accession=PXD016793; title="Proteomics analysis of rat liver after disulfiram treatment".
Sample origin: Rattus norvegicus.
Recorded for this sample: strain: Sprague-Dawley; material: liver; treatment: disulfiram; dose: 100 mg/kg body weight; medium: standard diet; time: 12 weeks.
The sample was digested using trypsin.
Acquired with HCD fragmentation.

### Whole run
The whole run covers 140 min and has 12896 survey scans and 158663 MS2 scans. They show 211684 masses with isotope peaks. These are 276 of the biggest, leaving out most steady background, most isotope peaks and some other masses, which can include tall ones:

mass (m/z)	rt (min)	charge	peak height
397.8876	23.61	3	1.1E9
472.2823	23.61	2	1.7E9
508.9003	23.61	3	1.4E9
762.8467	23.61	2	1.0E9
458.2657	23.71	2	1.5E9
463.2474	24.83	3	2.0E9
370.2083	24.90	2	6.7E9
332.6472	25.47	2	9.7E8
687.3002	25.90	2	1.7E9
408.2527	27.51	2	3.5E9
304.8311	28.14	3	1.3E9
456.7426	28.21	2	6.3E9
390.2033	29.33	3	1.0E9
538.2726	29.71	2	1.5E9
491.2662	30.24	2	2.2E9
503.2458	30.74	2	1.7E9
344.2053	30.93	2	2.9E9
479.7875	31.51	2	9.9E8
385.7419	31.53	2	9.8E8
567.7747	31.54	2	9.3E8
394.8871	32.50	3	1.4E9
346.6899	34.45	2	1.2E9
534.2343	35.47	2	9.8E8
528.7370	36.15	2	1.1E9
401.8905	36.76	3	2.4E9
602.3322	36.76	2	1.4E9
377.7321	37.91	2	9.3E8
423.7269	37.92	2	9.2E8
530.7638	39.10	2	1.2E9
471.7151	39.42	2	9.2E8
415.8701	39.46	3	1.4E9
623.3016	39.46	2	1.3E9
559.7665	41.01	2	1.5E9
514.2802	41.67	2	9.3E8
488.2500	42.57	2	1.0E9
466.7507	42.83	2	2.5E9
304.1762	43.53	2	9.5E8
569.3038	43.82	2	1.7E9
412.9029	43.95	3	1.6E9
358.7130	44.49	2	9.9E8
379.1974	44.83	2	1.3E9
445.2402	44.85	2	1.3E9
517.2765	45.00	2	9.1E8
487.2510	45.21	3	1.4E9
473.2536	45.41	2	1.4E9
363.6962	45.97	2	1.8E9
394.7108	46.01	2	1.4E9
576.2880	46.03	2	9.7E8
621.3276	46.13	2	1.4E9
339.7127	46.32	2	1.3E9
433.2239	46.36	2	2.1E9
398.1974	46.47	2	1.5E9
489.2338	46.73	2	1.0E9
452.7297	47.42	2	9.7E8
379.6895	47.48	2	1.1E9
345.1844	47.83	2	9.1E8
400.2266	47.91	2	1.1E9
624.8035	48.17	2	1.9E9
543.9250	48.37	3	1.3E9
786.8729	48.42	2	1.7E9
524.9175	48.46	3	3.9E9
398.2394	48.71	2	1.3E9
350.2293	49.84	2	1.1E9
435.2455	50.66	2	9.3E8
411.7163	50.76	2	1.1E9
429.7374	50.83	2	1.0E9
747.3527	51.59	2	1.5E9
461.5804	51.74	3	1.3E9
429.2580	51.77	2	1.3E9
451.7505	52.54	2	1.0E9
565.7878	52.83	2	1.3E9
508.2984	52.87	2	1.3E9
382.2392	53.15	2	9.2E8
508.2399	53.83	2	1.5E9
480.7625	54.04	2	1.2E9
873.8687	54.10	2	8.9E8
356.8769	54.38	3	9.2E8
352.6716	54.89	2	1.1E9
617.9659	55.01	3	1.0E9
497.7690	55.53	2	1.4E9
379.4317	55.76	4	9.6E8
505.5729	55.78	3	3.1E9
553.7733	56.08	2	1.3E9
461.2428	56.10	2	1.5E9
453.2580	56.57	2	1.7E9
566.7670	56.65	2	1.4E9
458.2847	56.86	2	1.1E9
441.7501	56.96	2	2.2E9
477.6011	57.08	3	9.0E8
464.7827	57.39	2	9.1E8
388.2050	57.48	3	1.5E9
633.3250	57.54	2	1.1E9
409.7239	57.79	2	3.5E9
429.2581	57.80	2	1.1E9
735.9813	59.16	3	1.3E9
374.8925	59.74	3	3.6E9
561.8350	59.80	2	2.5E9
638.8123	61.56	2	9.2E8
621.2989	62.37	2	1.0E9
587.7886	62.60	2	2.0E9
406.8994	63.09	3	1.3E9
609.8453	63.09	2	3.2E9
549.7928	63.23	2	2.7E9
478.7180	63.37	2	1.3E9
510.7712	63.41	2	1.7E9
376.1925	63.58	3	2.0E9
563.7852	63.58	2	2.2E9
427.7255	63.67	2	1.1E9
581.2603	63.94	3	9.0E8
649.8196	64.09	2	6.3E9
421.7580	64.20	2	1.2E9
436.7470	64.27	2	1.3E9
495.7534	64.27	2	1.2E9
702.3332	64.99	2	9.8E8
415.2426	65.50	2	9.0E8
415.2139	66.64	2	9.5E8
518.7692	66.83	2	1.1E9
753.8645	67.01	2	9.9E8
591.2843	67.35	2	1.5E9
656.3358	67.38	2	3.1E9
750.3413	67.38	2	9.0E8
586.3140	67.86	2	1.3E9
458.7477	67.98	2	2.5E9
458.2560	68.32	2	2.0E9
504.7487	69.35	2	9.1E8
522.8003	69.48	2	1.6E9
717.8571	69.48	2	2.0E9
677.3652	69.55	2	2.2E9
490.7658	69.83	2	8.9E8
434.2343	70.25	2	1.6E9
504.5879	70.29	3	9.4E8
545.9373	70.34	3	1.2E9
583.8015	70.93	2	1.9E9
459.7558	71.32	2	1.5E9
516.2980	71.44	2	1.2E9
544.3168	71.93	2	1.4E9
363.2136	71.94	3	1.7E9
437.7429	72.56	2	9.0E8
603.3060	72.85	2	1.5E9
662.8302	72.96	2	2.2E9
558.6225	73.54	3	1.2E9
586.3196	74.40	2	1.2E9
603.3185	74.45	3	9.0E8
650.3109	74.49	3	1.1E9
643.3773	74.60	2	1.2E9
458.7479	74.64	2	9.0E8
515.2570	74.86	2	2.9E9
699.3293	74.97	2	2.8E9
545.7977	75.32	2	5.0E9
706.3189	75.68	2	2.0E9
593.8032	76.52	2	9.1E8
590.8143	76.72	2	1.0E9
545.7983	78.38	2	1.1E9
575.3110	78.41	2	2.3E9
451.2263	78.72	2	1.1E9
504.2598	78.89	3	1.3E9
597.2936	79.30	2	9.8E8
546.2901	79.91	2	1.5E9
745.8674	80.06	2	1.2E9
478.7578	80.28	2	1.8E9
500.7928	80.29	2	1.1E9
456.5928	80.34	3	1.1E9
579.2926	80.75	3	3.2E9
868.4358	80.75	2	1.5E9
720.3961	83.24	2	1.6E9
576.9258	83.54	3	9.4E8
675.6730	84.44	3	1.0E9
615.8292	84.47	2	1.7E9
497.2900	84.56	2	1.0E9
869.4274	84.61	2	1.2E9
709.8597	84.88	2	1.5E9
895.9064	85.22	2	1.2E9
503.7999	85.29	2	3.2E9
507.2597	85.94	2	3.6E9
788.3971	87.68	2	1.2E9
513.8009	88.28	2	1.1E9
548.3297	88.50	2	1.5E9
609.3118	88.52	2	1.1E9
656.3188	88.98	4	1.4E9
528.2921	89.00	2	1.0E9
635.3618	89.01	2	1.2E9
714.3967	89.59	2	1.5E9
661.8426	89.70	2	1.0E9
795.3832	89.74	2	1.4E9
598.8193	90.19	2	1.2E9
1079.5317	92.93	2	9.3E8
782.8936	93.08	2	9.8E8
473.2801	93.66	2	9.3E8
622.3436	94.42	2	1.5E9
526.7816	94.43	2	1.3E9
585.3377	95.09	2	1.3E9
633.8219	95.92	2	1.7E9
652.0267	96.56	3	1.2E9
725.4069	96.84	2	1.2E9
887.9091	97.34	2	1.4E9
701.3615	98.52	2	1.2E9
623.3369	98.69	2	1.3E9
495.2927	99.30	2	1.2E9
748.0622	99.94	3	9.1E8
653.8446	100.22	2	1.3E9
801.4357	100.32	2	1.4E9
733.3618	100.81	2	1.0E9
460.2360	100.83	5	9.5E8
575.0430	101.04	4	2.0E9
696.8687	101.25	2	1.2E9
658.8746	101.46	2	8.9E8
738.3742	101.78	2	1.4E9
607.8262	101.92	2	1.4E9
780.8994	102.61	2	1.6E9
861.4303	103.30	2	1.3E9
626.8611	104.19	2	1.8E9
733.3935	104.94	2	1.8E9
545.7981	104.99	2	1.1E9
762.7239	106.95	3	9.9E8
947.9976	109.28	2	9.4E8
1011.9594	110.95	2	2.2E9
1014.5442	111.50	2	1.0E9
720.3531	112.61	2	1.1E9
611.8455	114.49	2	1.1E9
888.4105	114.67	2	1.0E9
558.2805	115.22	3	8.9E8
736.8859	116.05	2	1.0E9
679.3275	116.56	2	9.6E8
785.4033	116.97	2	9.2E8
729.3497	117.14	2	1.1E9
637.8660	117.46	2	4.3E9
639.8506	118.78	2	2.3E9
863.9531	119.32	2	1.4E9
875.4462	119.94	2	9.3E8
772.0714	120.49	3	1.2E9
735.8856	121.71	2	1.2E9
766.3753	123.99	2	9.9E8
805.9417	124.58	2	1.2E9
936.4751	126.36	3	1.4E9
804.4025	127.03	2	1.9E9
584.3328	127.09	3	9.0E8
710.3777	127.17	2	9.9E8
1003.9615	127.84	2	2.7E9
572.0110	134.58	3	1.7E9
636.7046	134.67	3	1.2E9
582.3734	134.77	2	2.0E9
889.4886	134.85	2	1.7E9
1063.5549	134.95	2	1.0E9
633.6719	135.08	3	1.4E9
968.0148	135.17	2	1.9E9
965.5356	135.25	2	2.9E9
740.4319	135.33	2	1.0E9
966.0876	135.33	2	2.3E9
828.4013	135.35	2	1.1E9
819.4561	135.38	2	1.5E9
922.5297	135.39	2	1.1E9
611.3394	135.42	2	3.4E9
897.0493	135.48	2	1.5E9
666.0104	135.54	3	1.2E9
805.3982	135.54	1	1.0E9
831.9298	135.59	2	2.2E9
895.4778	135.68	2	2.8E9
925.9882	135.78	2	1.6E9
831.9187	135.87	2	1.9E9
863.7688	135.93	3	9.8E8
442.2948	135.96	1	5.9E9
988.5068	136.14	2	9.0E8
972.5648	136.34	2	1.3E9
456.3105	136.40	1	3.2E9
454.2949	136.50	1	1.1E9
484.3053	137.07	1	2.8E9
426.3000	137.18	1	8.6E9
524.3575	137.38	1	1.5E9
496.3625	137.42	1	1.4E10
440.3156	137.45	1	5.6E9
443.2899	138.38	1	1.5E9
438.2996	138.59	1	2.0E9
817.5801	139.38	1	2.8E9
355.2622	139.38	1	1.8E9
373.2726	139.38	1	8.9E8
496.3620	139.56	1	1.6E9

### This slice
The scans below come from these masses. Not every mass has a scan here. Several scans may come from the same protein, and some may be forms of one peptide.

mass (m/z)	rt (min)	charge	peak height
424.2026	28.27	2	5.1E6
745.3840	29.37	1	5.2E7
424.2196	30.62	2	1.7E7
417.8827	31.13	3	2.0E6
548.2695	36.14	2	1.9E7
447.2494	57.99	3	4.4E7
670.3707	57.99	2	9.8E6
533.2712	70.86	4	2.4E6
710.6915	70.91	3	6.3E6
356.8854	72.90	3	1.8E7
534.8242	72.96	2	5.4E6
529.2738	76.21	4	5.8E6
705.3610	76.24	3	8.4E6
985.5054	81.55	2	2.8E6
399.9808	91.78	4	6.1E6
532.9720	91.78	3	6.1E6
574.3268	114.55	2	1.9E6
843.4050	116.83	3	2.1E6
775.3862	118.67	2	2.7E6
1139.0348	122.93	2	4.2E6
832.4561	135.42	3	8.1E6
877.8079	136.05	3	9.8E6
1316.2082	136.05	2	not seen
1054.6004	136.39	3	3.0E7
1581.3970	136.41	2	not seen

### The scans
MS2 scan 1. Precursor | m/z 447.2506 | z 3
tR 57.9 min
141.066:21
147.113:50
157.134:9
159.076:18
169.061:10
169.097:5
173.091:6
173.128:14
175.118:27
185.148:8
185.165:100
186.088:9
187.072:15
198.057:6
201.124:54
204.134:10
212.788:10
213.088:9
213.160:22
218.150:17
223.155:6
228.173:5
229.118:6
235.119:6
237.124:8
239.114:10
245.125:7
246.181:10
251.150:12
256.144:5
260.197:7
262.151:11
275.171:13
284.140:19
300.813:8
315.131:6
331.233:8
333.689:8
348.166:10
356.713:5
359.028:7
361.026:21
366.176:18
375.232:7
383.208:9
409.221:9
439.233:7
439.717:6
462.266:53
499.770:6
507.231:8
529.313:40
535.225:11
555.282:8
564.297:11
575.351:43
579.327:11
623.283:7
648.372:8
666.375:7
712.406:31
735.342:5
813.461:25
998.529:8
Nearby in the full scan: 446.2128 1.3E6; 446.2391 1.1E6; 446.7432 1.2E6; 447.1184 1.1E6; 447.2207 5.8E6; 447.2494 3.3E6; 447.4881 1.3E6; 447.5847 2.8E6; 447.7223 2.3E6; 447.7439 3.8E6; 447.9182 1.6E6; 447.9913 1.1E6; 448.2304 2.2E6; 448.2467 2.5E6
Annotated peaks: 175.12 y1 +R, 262.15 y2 +S, 375.23 y3 +I, 462.27 y4 +S, 575.35 y5 +I, 712.41 y6 +H, 356.71 y6^2, 813.46 y7 +T, 998.53 y9 +GQ, 499.77 y9^2, 564.30 y10^2 +E, 213.16 b2 +LV, 245.13 y2-NH3, 555.28 y10-H2O^2, 185.17 a2, 315.13 internal-EGQ
Peptide candidates:
1. LVEGQTHISISR (firm)

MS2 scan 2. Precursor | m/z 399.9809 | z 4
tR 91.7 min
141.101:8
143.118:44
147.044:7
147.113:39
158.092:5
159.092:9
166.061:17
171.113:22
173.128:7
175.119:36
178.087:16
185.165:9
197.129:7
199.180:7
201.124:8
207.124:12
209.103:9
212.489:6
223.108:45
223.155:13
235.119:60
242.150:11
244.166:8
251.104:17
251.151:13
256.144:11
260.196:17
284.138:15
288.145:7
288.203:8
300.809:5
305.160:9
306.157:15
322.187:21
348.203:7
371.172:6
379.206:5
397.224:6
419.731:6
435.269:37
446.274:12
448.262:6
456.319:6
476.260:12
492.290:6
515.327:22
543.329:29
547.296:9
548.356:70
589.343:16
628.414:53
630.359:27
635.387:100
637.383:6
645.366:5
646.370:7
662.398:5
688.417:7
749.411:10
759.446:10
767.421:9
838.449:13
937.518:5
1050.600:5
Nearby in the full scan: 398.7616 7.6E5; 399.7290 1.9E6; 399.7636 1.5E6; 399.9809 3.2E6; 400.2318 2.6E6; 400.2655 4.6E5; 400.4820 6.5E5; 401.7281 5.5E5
Annotated peaks: 147.11 y1 +K, 260.20 y2 +L, 446.27 y3 +W, 543.33 y4 +P, 630.36 y5 +S, 767.42 y6 +H, 838.45 y7 +A, 419.73 y7^2, 937.52 y8 +V, 1050.60 y9 +L, 646.37 y11^2 +IQ, 306.16 b3 +APH, 547.30 b5 +IQ, 759.45 b7 +LV, 749.41 y6-H2O, 637.38 y11-H2O^2, 288.15 b3-H2O, 322.19 b6-NH3^2, 141.10 a2, 348.20 internal-PHI, 371.17 internal-SPW, 379.21 internal-HIQ, 397.22 internal-PWL, 476.26 internal-PHIQ, 492.29 internal-HIQL, 589.34 internal-PHIQL, 159.09 imm W
Peptide candidates:
1. APHIQLVAHSPWLK (firm)

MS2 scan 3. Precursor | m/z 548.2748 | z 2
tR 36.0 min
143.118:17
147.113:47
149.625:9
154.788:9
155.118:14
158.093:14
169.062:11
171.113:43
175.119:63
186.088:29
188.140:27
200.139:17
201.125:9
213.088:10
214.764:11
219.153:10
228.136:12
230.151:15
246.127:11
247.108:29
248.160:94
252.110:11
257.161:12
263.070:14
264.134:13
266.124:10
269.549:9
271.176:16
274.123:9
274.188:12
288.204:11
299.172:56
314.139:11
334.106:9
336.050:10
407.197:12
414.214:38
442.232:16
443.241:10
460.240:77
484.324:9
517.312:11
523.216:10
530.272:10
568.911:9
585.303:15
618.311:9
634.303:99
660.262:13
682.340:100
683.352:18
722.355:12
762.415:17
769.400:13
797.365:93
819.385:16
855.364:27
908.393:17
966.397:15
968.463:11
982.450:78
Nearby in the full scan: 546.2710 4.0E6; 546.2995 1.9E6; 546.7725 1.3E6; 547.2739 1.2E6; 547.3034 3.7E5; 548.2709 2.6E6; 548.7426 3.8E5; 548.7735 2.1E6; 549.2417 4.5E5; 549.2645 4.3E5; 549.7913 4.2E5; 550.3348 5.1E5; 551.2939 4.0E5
Annotated peaks: 147.11 y1 +K, 248.16 y2 +T, 460.24 y4 +PD, 634.30 y6 +SS, 797.37 y7 +Y, 982.45 y9 +GQ, 171.11 b2 +LG, 299.17 b3 +Q, 230.15 y2-H2O, 442.23 y4-H2O, 908.39 y8-NH3, 143.12 a2, 271.18 a3, 158.09 internal-GQ-CO, 186.09 internal-GQ, 213.09 internal-PD
Peptide candidates:
1. LGQYSSPDTK (good)

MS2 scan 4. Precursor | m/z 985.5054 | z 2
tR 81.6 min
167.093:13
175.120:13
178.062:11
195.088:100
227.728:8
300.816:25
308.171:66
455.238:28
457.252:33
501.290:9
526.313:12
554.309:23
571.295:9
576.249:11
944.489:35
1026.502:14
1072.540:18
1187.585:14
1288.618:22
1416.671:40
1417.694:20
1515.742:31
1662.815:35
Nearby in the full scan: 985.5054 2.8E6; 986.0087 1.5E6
Annotated peaks: 175.12 y1 +R, 457.25 y4 +PGQ, 571.30 y5 +N, 944.49 y8 +PIY, 1072.54 y9 +Q, 1187.59 y10 +D, 1288.62 y11 +T, 1416.67 y12 +Q, 1515.74 y13 +V, 1662.82 y14 +F, 195.09 b2 +GH, 308.17 b3 +I, 455.24 b4 +F, 554.31 b5 +V, 1026.50 b9, 167.09 a2, 526.31 a5
Peptide candidates:
1. GHIFVQTDQPIYNPGQR (good)

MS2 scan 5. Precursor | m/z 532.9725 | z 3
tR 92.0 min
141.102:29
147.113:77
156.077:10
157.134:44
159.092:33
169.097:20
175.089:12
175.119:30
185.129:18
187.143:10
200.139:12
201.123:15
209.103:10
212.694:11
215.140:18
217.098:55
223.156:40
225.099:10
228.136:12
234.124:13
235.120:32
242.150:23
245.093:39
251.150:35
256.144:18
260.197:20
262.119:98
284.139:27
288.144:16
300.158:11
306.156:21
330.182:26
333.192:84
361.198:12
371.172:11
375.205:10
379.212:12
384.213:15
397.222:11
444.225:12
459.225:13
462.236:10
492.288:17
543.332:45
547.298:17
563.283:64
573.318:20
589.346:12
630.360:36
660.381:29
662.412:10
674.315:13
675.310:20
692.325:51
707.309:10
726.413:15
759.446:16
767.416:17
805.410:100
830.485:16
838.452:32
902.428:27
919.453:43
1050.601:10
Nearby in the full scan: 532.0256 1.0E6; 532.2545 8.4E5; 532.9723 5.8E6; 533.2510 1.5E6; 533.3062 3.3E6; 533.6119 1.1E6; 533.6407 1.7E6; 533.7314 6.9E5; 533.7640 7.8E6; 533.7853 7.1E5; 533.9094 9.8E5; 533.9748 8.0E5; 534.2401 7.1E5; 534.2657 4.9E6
The same neutral mass as scan 2, at another charge and at about the same time. The peaks in common include that scan's b7, y1, y2, y4, y5, y6, y7 and y9.
Annotated peaks: 147.11 y1 +K, 260.20 y2 +L, 543.33 y4 +PW, 630.36 y5 +S, 767.42 y6 +H, 384.21 y6^2, 838.45 y7 +A, 1050.60 y9 +LV, 169.10 b2 +AP, 306.16 b3 +H, 547.30 b5 +IQ, 660.38 b6 +L, 759.45 b7 +V, 830.49 b8 +A, 375.21 y6-H2O^2, 288.14 b3-H2O, 141.10 a2, 371.17 internal-SPW, 397.22 internal-PWL, 589.35 internal-PHIQL, 159.09 imm W
Peptide candidates:
1. APHIQLVAHSPWLK (firm)
Probable second peptide in the scan: FNLETEWK, charge 2, m/z 533.76; its peaks: 262.12 b2, 333.19 y2, 462.24 y3, 563.28 y4, 692.33 y5, 805.41 y6, 919.45 y7

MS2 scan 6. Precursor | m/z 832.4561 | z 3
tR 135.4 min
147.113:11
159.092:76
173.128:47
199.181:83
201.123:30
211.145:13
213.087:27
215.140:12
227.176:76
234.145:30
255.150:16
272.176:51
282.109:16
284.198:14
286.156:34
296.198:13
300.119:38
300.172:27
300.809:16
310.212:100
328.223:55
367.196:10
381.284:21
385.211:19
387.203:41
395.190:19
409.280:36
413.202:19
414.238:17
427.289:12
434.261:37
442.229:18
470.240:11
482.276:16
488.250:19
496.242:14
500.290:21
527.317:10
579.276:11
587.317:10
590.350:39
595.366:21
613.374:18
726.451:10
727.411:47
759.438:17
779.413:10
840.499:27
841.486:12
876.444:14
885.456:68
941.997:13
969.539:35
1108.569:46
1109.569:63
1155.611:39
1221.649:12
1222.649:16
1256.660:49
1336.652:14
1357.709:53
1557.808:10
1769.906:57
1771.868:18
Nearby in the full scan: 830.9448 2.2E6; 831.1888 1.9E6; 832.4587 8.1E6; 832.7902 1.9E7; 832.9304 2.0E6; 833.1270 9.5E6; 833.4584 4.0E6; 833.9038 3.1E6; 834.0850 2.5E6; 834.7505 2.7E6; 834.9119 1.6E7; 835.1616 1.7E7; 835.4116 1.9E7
Annotated peaks: 147.11 y1 +K, 234.15 y2 +S, 434.26 y4 +SL, 590.35 y6 +GV, 727.41 y7 +H, 840.50 y8 +I, 969.54 y9 +E, 1155.61 y10 +W, 1256.66 y11 +T, 1357.71 y12 +T, 1557.81 y14 +SL, 779.41 y14^2, 1769.91 y16 +PD, 885.46 y16^2, 942.00 y17^2 +L, 227.18 b2 +LL, 328.22 b3 +T, 427.29 b4 +V, 613.37 b5 +W, 726.45 b6 +L, 876.44 y16-H2O^2, 310.21 b3-H2O, 409.28 b4-H2O, 595.37 b5-H2O, 199.18 a2, 173.13 internal-TV-CO, 201.12 internal-TV, 211.15 internal-LP, 213.09 internal-PD, 215.14 internal-LT, 272.18 internal-WL-CO, 282.11 internal-PDS-H2O, 286.16 internal-VW, 300.12 internal-PDS, 300.17 internal-WL, 387.20 internal-TVW, 413.20 internal-LPDS, 500.29 internal-LTVW, 159.09 imm W
Peptide candidates:
1. LLTVWLPDSLTTWEIHGVSLSK (firm)

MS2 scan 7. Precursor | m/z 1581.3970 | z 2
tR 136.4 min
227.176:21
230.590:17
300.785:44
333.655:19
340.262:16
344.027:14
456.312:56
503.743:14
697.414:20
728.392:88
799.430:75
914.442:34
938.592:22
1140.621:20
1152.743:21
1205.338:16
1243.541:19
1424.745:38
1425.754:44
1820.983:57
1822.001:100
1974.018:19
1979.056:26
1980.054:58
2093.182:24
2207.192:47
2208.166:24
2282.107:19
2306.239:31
Annotated peaks: 728.39 y7, 799.43 y8 +A, 914.44 y9 +D, 1140.62 y11 +LL, 1820.98 y18, 1979.06 y20 +GT, 227.18 b2 +LL, 340.26 b3 +L, 1822.00 y18 13C, 1980.05 y20 13C
Peptide candidates:
1. LLLFSPSVVNLGTPLSVGVQLLDAPAGQEVK (good)

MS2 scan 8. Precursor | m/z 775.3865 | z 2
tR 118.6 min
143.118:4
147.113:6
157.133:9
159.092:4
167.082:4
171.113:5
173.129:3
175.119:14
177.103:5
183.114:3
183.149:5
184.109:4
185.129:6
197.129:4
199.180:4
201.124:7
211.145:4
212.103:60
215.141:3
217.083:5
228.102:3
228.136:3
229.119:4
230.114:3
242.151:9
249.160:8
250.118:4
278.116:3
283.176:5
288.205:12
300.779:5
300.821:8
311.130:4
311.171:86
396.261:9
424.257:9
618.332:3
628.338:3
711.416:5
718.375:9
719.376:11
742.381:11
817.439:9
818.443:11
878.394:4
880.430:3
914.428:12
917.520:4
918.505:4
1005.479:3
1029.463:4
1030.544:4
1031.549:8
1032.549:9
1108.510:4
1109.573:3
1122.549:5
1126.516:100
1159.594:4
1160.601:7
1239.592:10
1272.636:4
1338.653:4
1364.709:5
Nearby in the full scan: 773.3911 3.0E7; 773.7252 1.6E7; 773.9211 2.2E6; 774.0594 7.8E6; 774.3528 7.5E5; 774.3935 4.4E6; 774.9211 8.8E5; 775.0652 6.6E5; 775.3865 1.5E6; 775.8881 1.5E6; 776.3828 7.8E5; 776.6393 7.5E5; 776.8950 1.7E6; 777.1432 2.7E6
Annotated peaks: 175.12 y1 +R, 742.38 y6, 914.43 y8 +GD, 1029.46 y9 +D, 1126.52 y10 +P, 1239.59 y11 +I, 1338.65 y12 +V, 212.10 b2 +PN, 311.17 b3 +V, 424.26 b4 +I, 1108.51 y10-H2O, 618.33 b6-H2O, 184.11 a2, 283.18 a3, 396.26 a4, 183.15 internal-IP-CO, 211.15 internal-IP
Peptide candidates:
1. PNVIPDGDFSSFVR (firm)

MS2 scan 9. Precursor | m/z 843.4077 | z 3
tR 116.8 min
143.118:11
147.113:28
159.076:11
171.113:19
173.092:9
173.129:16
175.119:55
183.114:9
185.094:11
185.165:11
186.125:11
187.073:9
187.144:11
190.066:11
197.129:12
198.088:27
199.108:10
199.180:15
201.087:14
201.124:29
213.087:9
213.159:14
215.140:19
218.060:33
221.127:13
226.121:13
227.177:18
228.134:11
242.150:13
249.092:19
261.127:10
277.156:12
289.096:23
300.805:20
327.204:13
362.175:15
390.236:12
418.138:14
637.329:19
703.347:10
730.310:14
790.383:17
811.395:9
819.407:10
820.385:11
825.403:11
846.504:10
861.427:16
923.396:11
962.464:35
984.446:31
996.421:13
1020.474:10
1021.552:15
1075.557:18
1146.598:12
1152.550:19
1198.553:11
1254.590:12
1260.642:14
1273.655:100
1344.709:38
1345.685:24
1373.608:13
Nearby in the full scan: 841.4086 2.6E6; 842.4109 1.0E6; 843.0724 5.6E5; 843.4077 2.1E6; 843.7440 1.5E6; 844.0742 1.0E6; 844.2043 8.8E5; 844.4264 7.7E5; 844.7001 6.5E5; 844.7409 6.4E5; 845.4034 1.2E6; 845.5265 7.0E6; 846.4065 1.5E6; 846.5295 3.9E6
Annotated peaks: 175.12 y1 +R, 703.35 y5, 790.38 y6 +S, 861.43 y7 +A, 962.46 y8 +T, 1075.56 y9 +L, 1273.66 y11 +PT, 637.33 y11^2, 1344.71 y12 +A, 218.06 b2 +GC[Carbamidomethyl], 289.10 b3 +A, 418.14 b4 +E, 190.07 a2, 362.18 internal-TM[Oxidation]I, 390.24 internal-IYL
Peptide candidates:
1. GC[Carbamidomethyl]AEQTM[Oxidation]IYLAPTLTASHYLDR via the M+1 peak (firm)

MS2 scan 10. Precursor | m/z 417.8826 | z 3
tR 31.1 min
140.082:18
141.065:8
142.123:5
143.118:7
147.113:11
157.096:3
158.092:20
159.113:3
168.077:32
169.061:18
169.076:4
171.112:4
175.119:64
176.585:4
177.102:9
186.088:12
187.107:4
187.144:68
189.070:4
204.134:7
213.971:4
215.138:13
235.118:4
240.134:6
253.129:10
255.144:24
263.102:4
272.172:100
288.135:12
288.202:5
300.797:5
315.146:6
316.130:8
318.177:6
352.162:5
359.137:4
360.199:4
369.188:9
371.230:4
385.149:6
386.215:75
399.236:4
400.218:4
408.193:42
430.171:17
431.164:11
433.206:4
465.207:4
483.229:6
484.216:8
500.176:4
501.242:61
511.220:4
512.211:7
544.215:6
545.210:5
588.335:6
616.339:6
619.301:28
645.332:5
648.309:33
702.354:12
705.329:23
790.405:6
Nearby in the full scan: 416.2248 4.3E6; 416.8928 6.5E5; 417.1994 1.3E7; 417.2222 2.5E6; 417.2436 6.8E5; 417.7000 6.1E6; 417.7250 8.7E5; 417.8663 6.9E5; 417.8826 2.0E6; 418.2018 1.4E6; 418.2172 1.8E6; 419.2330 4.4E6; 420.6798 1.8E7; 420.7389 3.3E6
Compared with scan 3, this peptide measures about 156.09 Da heavier. The peaks in common include scan 3's b2. Moved by the same mass: that scan's y4 to 616.34 (y5 here), y6 to 790.41 (y7 here).
Annotated peaks: 175.12 y1 +R, 616.34 y5, 790.41 y7 +SS, 171.11 b2 +LG, 158.09 y1-NH3, 143.12 a2
Peptide candidates:
1. LGQYSSPDTKR (good)

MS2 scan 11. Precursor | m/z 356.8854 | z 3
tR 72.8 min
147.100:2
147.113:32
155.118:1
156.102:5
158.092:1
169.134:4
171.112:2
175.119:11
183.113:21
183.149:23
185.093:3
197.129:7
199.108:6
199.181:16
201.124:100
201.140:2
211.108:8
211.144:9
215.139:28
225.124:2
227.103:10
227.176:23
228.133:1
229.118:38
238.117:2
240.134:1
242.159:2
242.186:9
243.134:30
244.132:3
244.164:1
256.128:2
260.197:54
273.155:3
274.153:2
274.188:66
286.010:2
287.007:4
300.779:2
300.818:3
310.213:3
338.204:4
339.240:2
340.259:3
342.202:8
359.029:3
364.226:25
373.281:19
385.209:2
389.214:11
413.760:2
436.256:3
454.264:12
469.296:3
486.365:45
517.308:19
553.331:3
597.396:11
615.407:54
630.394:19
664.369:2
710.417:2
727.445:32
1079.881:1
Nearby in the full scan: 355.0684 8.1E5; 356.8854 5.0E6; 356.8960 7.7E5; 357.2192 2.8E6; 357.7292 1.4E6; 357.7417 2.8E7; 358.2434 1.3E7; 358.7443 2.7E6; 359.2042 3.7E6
Annotated peaks: 175.12 y1 +R, 274.19 y2 +V, 389.21 y3 +D, 517.31 y4 +K, 630.39 y5 +L, 727.45 y6 +P, 364.23 y6^2, 413.76 y7^2 +V, 243.13 b2 +LE, 342.20 b3 +V, 158.09 y1-NH3, 710.42 y6-NH3, 225.12 b2-H2O, 215.14 a2, 310.21 internal-VPL, 339.24 internal-PLK, 454.26 internal-PLKD, 553.33 internal-PLKDV
Peptide candidates:
1. LEVPLKDVR (firm)

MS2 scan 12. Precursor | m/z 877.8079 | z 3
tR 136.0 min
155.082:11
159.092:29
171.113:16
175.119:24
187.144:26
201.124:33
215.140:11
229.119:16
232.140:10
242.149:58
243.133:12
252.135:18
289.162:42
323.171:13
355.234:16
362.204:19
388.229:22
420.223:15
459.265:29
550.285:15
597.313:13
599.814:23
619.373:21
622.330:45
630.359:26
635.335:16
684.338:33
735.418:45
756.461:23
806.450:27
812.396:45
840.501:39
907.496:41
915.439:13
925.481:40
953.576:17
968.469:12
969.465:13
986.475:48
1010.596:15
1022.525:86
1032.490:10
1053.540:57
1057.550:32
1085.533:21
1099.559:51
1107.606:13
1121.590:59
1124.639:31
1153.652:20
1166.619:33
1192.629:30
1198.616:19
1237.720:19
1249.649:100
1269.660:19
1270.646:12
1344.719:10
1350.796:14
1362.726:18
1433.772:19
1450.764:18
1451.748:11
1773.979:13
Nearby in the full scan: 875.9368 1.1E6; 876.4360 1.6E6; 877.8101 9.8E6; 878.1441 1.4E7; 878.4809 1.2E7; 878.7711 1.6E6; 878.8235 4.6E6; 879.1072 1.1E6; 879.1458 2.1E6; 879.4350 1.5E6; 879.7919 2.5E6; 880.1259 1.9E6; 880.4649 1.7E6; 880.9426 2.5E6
Annotated peaks: 175.12 y1 +R, 232.14 y2 +G, 289.16 y3 +G, 388.23 y4 +V, 459.27 y5 +A, 622.33 y6 +Y, 735.42 y7 +L, 806.45 y8 +A, 907.50 y9 +T, 1022.53 y10 +D, 1121.59 y11 +V, 1192.63 y12 +A, 1249.65 y13 +G, 1362.73 y14 +L, 1433.77 y15 +A, 242.15 b2 +LQ, 355.23 b3 +L, 915.44 b8, 986.48 b9 +A, 1099.56 b10 +L, 1269.66 b12 +VA, 1344.72 y14-H2O, 968.47 b9-H2O, 171.11 internal-VA, 969.47 b9-H2O 13C
Peptide candidates:
1. LQLQTDSEALVALGAVDTALYAVGGR (firm)

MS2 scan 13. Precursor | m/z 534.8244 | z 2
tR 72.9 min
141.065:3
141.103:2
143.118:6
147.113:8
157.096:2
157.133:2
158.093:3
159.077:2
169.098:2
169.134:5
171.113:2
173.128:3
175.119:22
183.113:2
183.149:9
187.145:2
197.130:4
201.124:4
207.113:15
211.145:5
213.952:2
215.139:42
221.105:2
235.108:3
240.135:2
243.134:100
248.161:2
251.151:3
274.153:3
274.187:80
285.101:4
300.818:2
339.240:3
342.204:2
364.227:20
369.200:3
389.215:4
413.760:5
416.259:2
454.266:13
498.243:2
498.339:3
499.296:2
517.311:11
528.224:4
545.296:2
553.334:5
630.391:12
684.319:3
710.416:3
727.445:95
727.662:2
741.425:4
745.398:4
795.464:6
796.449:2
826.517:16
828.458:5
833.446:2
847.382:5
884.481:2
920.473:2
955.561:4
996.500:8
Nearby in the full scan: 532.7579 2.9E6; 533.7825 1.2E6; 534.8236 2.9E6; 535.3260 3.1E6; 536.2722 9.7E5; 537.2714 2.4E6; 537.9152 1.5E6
Same neutral mass as scan 11, in a different charge state and at about the same time. Recurring here: that scan's y1, y2, y3, y4, y5, y6, y6^2 and y7^2.
Annotated peaks: 175.12 y1 +R, 274.19 y2 +V, 389.22 y3 +D, 517.31 y4 +K, 630.39 y5 +L, 727.45 y6 +P, 364.23 y6^2, 826.52 y7 +V, 413.76 y7^2, 955.56 y8 +E, 243.13 b2 +LE, 342.20 b3 +V, 795.46 b7, 158.09 y1-NH3, 499.30 y4-H2O, 710.42 y6-NH3, 215.14 a2, 169.13 internal-VP-CO, 183.15 internal-PL-CO, 197.13 internal-VP, 211.15 internal-PL, 339.24 internal-PLK, 454.27 internal-PLKD, 553.33 internal-PLKDV
Peptide candidates:
1. LEVPLKDVR (firm)

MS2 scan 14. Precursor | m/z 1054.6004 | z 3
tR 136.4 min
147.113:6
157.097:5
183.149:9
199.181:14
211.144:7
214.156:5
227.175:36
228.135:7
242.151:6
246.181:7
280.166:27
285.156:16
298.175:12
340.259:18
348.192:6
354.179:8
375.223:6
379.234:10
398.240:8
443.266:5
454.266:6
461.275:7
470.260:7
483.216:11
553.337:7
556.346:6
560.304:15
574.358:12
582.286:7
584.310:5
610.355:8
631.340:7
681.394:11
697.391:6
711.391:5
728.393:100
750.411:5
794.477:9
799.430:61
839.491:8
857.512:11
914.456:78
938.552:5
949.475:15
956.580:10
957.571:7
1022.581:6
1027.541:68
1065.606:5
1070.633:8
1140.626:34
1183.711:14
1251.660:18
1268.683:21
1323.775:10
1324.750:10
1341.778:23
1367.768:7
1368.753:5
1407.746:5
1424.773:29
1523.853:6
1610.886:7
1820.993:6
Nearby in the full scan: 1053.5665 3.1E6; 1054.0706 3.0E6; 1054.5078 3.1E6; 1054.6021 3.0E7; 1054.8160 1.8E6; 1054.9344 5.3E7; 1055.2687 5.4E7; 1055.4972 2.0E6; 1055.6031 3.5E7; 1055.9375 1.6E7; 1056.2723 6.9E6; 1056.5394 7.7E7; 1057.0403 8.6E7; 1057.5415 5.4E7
The same neutral mass as scan 7, in a different charge state and at about the same time. The peaks in common include scan 7's b2, b3, y7, y8, y9 and y11.
Annotated peaks: 147.11 y1 +K, 246.18 y2 +V, 375.22 y3 +E, 560.30 y5 +GQ, 631.34 y6 +A, 728.39 y7 +P, 799.43 y8 +A, 914.46 y9 +D, 1027.54 y10 +L, 1140.63 y11 +L, 1268.68 y12 +Q, 1424.77 y14 +GV, 1523.85 y15 +V, 1610.89 y16 +S, 227.18 b2 +LL, 340.26 b3 +L, 574.36 b5 +FS, 857.51 b8 +PSV, 956.58 b9 +V, 1070.63 b10 +N, 1183.71 b11 +L, 1341.78 b13 +GT, 1251.66 y12-NH3, 1407.75 y14-NH3, 556.35 b5-H2O, 1323.78 b13-H2O, 1324.75 b13-NH3, 199.18 a2, 157.10 internal-VG, 183.15 internal-PL-CO, 211.14 internal-PL, 214.16 internal-QL-CO, 228.14 internal-NL, 242.15 internal-QL, 280.17 internal-PLS-H2O, 285.16 internal-NLG, 298.18 internal-PLS, 348.19 internal-LFS, 354.18 internal-PAGQ, 398.24 internal-GVQL, 454.27 internal-PLSVG, 461.28 internal-LLFS, 470.26 internal-QLLD, 483.22 internal-PAGQE, 553.34 internal-PLSVGV, 582.29 internal-PAGQEV, 610.36 internal-PSVVNL
Peptide candidates:
1. LLLFSPSVVNLGTPLSVGVQLLDAPAGQEVK (firm)

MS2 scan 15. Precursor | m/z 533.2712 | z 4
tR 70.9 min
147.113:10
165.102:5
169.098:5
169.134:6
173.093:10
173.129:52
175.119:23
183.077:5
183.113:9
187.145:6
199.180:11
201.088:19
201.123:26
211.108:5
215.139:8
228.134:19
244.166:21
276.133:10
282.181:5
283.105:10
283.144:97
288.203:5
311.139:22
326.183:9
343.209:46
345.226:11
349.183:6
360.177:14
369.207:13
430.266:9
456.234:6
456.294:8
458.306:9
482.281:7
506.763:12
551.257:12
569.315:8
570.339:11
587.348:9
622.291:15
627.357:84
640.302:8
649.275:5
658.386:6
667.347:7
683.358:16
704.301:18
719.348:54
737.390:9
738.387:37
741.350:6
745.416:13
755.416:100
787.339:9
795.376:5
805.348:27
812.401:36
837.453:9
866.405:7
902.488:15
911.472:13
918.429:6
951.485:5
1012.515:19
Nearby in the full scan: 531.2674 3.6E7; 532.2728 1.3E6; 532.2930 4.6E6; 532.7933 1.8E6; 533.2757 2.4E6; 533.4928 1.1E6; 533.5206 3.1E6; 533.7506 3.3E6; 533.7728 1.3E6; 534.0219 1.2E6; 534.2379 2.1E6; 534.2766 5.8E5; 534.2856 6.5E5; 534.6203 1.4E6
Annotated peaks: 175.12 y1 +R, 288.20 y2 +L, 345.23 y3 +G, 482.28 y4 +H, 569.32 y5 +S, 683.36 y6 +N, 812.40 y7 +E, 911.47 y8 +V, 456.23 y8^2, 1012.52 y9 +T, 506.76 y9^2, 704.30 b6, 805.35 b7 +T, 918.43 b8 +L, 795.38 y7-NH3, 640.30 b6-CH4SO, 741.35 b7-CH4SO, 787.34 b7-H2O, 551.26 b10-NH3^2
Peptide candidates:
1. M[Oxidation]RPSTDTLTVTVENSHGLR (firm)
Probable second peptide in the scan: DGM[Oxidation]SAEGLLR, charge 2, m/z 532.76; its peaks: 458.31 y4, 587.35 y5, 658.39 y6, 745.42 y7

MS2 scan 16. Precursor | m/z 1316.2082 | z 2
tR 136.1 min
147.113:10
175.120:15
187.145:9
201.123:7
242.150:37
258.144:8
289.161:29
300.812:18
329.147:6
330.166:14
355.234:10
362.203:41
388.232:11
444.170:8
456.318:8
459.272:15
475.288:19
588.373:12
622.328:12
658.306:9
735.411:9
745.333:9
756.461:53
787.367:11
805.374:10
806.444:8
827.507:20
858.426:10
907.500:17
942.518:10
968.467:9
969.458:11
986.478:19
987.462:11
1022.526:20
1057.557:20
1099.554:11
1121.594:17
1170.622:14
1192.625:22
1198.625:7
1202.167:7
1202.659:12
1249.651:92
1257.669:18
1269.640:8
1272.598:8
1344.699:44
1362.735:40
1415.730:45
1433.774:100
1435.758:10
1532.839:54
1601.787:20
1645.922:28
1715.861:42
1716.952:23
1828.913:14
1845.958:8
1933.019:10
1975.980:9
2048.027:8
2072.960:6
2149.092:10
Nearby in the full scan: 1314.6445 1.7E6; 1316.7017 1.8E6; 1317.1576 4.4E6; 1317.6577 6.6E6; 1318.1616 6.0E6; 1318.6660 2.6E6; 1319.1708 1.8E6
The same neutral mass as scan 12, at another charge and at about the same time. The peaks in common include that scan's y8, y9, y10, y11, y12, y13, y14 and y15.
Annotated peaks: 175.12 y1 +R, 289.16 y3 +GG, 388.23 y4 +V, 459.27 y5 +A, 622.33 y6 +Y, 735.41 y7 +L, 806.44 y8 +A, 907.50 y9 +T, 1022.53 y10 +D, 1121.59 y11 +V, 1192.63 y12 +A, 1249.65 y13 +G, 1362.74 y14 +L, 1433.77 y15 +A, 1532.84 y16 +V, 1645.92 y17 +L, 1716.95 y18 +A, 1933.02 y20 +SE, 2149.09 y22 +TD, 242.15 b2 +LQ, 355.23 b3 +L, 986.48 b9, 1099.55 b10 +L, 1198.63 b11 +V, 968.47 b9-H2O, 969.46 b9-NH3
Peptide candidates:
1. LQLQTDSEALVALGAVDTALYAVGGR (firm)

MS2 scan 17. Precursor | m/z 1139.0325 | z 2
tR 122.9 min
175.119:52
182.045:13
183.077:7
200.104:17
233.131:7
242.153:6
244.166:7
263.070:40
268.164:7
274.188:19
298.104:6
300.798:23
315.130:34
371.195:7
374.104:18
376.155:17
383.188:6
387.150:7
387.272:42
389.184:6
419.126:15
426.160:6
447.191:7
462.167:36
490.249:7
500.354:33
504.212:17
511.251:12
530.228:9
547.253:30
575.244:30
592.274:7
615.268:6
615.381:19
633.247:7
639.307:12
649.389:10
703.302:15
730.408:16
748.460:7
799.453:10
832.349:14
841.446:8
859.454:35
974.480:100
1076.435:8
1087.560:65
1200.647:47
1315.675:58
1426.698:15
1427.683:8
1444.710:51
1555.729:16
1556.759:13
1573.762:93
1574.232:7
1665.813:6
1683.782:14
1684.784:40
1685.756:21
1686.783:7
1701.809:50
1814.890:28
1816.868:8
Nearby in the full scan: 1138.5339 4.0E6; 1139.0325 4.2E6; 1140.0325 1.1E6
Annotated peaks: 175.12 y1 +R, 274.19 y2 +V, 387.27 y3 +L, 500.35 y4 +I, 615.38 y5 +D, 730.41 y6 +D, 859.45 y7 +E, 974.48 y8 +D, 1087.56 y9 +I, 1200.65 y10 +L, 1315.68 y11 +D, 1444.71 y12 +E, 1573.76 y13 +E, 1701.81 y14 +Q, 1814.89 y15 +L, 200.10 b2 +AQ, 315.13 b3 +D, 462.17 b4 +M[Oxidation], 575.24 b5 +L, 703.30 b6 +Q, 832.35 b7 +E, 1076.44 b9 +ED, 841.45 y7-H2O, 1426.70 y12-H2O, 1427.68 y12-NH3, 1555.73 y13-H2O, 1556.76 y13-NH3, 1683.78 y14-H2O, 1684.78 y14-NH3, 183.08 b2-NH3, 298.10 b3-NH3, 511.25 b5-CH4SO, 639.31 b6-CH4SO, 547.25 a5, 263.07 internal-DM[Oxidation], 371.20 internal-LQE, 376.16 internal-DM[Oxidation]L, 387.15 internal-QEE, 389.18 internal-M[Oxidation]LQ, 504.21 internal-QDM[Oxidation]L
Peptide candidates:
1. AQDM[Oxidation]LQEEDLIDEDDILVR via the M+1 peak (firm)

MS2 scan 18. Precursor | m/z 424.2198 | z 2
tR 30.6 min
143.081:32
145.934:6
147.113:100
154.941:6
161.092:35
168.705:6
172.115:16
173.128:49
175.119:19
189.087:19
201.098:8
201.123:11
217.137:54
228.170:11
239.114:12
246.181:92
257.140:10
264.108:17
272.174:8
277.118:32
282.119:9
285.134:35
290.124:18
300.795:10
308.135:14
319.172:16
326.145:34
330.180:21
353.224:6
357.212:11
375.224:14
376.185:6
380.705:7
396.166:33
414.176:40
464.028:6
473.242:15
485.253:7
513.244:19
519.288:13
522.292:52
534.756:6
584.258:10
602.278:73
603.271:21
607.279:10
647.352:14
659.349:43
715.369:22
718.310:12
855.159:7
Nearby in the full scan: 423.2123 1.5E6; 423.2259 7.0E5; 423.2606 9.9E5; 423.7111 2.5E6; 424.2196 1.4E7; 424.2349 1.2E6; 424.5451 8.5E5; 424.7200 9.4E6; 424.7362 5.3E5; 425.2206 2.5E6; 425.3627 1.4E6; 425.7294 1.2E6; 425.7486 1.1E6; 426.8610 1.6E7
Annotated peaks: 147.11 y1 +K, 246.18 y2 +V, 375.22 y3 +E, 522.29 y4 +F, 659.35 y5 +H, 330.18 y5^2, 380.71 y6^2 +T, 189.09 b2 +ST, 326.15 b3 +H, 228.17 y2-H2O, 357.21 y3-H2O, 308.14 b3-H2O, 161.09 a2, 376.19 internal-FEV, 396.17 internal-HFE-H2O, 414.18 internal-HFE, 513.24 internal-HFEV
Peptide candidates:
1. STHFEVK (firm)

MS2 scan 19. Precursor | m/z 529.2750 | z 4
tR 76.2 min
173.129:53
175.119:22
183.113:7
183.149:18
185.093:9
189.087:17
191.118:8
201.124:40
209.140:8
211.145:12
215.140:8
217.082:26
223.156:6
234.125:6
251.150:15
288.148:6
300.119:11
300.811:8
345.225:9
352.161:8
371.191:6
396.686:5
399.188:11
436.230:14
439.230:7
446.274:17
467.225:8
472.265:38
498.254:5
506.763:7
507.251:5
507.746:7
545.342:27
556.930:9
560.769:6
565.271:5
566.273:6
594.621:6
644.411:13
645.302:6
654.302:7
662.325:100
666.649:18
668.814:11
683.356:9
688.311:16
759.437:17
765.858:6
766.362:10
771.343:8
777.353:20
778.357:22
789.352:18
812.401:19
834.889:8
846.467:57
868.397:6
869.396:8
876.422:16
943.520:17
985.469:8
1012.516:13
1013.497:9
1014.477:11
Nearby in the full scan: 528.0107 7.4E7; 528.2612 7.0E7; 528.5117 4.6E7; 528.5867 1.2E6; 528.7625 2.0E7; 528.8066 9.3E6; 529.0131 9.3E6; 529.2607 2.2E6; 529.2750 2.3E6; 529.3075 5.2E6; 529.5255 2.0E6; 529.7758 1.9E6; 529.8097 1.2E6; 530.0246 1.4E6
Relative to scan 15, this peptide measures about 15.98 Da lighter. Shared peaks include scan 15's y1, y3, y6, y7, y9 and y9^2. Shifted by that mass: that scan's b6 to 688.31, b7 to 789.35.
Annotated peaks: 175.12 y1 +R, 345.23 y3 +GL, 683.36 y6 +NSH, 812.40 y7 +E, 1012.52 y9 +TV, 506.76 y9^2, 288.15 b2 +MR, 688.31 b6, 789.35 b7 +T, 498.25 y9-NH3^2, 771.34 b7-H2O, 985.47 b9-H2O, 876.42 b16-H2O^2
Peptide candidates:
1. MRPSTDTLTVTVENSHGLR (good)

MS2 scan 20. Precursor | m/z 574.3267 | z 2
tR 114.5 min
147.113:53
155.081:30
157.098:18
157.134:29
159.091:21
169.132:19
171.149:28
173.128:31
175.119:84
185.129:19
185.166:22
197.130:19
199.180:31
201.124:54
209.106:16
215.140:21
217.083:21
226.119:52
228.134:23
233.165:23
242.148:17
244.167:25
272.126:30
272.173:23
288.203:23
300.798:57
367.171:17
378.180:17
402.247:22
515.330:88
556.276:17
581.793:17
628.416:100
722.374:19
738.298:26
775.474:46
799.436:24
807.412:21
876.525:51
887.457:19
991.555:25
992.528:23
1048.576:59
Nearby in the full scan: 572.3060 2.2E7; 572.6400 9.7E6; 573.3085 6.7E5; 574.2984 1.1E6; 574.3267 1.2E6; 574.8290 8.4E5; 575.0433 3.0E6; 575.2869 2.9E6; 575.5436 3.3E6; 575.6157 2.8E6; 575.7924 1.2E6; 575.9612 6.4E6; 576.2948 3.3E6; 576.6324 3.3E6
Annotated peaks: 175.12 y1 +R, 288.20 y2 +L, 402.25 y3 +N, 515.33 y4 +L, 628.42 y5 +I, 775.47 y6 +F, 876.53 y7 +T, 991.56 y8 +D, 1048.58 y9 +G, 157.10 b2 +VG, 272.13 b3 +D
Peptide candidates:
1. VGDTFILNLR (firm)

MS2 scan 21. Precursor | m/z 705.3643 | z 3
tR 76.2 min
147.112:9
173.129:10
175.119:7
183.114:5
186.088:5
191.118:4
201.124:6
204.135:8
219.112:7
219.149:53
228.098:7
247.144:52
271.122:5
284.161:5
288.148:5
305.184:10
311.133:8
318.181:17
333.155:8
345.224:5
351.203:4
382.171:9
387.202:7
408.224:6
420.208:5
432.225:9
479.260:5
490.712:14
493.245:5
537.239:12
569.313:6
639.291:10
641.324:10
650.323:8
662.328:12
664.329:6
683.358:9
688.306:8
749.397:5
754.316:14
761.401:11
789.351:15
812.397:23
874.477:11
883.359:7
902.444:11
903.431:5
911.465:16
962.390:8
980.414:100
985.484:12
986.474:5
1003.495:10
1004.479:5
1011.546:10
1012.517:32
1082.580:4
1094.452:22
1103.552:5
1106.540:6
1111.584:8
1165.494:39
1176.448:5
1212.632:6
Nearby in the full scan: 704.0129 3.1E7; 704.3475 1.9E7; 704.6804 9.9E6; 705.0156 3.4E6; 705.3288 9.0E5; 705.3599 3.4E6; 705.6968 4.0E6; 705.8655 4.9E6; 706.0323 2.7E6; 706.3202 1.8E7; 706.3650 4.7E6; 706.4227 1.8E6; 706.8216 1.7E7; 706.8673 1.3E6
Same neutral mass as scan 19, at another charge and at about the same time. Shared peaks include that scan's b2, b6, b7, y1, y3, y6, y7 and y9.
Annotated peaks: 175.12 y1 +R, 345.22 y3 +GL, 569.31 y5 +SH, 683.36 y6 +N, 812.40 y7 +E, 911.47 y8 +V, 1012.52 y9 +T, 1111.58 y10 +V, 1212.63 y11 +T, 288.15 b2 +MR, 688.31 b6, 789.35 b7 +T, 902.44 b8 +L, 1003.50 b9 +T, 271.12 b2-NH3, 985.48 b9-H2O, 493.25 b9-H2O^2
Peptide candidates:
1. MRPSTDTLTVTVENSHGLR (good)
Probable second peptide in the scan: VFANPEDC[Carbamidomethyl]AGFGK, charge 2, m/z 706.32; its peaks: 147.11 y1, 204.14 y2, 247.14 b2, 318.18 b3, 351.20 y3, 408.22 y4, 432.23 b4, 479.26 y5, 639.29 y6, 754.32 y7, 883.36 y8, 980.41 y9, 1094.45 y10, 1165.49 y11

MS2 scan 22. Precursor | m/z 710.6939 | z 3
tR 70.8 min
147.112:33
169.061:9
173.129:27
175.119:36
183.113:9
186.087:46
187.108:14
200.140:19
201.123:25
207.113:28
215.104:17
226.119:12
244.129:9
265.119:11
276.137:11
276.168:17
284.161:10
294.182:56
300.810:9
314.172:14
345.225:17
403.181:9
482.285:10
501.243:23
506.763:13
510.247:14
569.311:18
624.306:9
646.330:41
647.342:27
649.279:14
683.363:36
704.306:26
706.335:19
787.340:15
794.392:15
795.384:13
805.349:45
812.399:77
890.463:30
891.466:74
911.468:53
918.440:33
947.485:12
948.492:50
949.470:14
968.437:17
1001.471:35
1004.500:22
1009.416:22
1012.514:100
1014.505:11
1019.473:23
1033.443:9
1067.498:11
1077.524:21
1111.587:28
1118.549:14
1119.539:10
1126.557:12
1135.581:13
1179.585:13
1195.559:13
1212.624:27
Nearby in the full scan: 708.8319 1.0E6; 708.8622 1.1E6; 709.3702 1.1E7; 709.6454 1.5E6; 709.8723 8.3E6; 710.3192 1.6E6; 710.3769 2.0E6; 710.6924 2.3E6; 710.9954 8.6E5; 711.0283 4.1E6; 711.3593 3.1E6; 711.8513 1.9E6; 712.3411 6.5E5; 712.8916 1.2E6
Same neutral mass as scan 15, in a different charge state and at about the same time. Shared peaks include scan 15's y3, y4, y5, y6, y7, y8, y9 and y9^2.
Annotated peaks: 175.12 y1 +R, 345.23 y3 +GL, 482.29 y4 +H, 569.31 y5 +S, 683.36 y6 +N, 812.40 y7 +E, 911.47 y8 +V, 1012.51 y9 +T, 506.76 y9^2, 1111.59 y10 +V, 1212.62 y11 +T, 704.31 b6, 805.35 b7 +T, 403.18 b7^2, 918.44 b8 +L, 1019.47 b9 +T, 510.25 b9^2, 1118.55 b10 +V, 794.39 y7-H2O, 795.38 y7-NH3, 787.34 b7-H2O, 1001.47 b9-H2O, 501.24 b9-H2O^2, 173.13 internal-TV-CO, 183.11 internal-TV-H2O, 201.12 internal-TV
Peptide candidates:
1. M[Oxidation]RPSTDTLTVTVENSHGLR (firm)

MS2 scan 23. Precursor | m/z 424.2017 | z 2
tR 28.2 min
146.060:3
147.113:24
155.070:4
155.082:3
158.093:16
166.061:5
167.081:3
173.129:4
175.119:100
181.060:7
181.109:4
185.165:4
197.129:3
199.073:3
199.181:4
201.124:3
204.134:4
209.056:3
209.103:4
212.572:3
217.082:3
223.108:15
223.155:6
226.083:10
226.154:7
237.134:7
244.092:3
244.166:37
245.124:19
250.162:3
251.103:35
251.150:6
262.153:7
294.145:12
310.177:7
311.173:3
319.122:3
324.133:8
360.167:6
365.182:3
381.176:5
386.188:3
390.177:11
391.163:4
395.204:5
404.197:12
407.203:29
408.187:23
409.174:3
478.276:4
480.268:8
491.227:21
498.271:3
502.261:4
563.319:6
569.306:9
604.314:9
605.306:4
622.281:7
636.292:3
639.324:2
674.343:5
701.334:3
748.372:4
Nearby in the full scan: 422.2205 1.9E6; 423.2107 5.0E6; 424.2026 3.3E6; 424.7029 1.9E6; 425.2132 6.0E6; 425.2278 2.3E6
Annotated peaks: 147.11 y1 +K, 244.17 y2 +P, 404.20 y3 +C[Carbamidomethyl], 491.23 y4 +S, 604.31 y5 +L, 244.09 b2 +EN, 226.15 y2-H2O, 386.19 y3-H2O, 294.15 y5-NH3^2, 701.33 y6-NH3, 226.08 b2-H2O
Peptide candidates:
1. ENLSC[Carbamidomethyl]PK (firm)

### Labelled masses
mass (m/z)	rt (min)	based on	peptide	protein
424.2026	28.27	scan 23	ENLSC[Carbamidomethyl]PK	C4
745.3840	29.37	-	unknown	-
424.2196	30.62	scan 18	STHFEVK	C4
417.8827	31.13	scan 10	LGQYSSPDTKR	C4
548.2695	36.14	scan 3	LGQYSSPDTK	C4
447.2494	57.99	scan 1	LVEGQTHISISR	C4
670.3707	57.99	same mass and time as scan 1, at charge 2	LVEGQTHISISR	C4
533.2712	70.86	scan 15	M[Oxidation]RPSTDTLTVTVENSHGLR	C4
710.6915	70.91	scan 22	M[Oxidation]RPSTDTLTVTVENSHGLR	C4
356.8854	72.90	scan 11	LEVPLKDVR	C4
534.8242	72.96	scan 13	LEVPLKDVR	C4
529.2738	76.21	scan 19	MRPSTDTLTVTVENSHGLR	C4
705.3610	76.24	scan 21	MRPSTDTLTVTVENSHGLR	C4
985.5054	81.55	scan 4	GHIFVQTDQPIYNPGQR	C4
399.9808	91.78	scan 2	APHIQLVAHSPWLK	C4
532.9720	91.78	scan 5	APHIQLVAHSPWLK	C4
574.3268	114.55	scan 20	VGDTFILNLR	a variant or close relative of C4
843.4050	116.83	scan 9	GC[Carbamidomethyl]AEQTM[Oxidation]IYLAPTLTASHYLDR via the M+1 peak	C4
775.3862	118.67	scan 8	PNVIPDGDFSSFVR	C4
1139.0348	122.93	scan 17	AQDM[Oxidation]LQEEDLIDEDDILVR via the M+1 peak	C4
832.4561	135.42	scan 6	LLTVWLPDSLTTWEIHGVSLSK	C4
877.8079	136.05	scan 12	LQLQTDSEALVALGAVDTALYAVGGR	C4
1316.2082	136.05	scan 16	LQLQTDSEALVALGAVDTALYAVGGR	C4
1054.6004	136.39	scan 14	LLLFSPSVVNLGTPLSVGVQLLDAPAGQEVK	C4
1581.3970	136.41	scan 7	LLLFSPSVVNLGTPLSVGVQLLDAPAGQEVK	C4

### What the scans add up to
- Scans 1, 2, 3, 4, 5, 6, 7, 8, 9, 10, 11, 12, 13, 14, 15, 16, 17, 18, 19, 20, 21, 22 and 23: 16 peptides of Complement C4 (C4, P08649) or of its close relatives.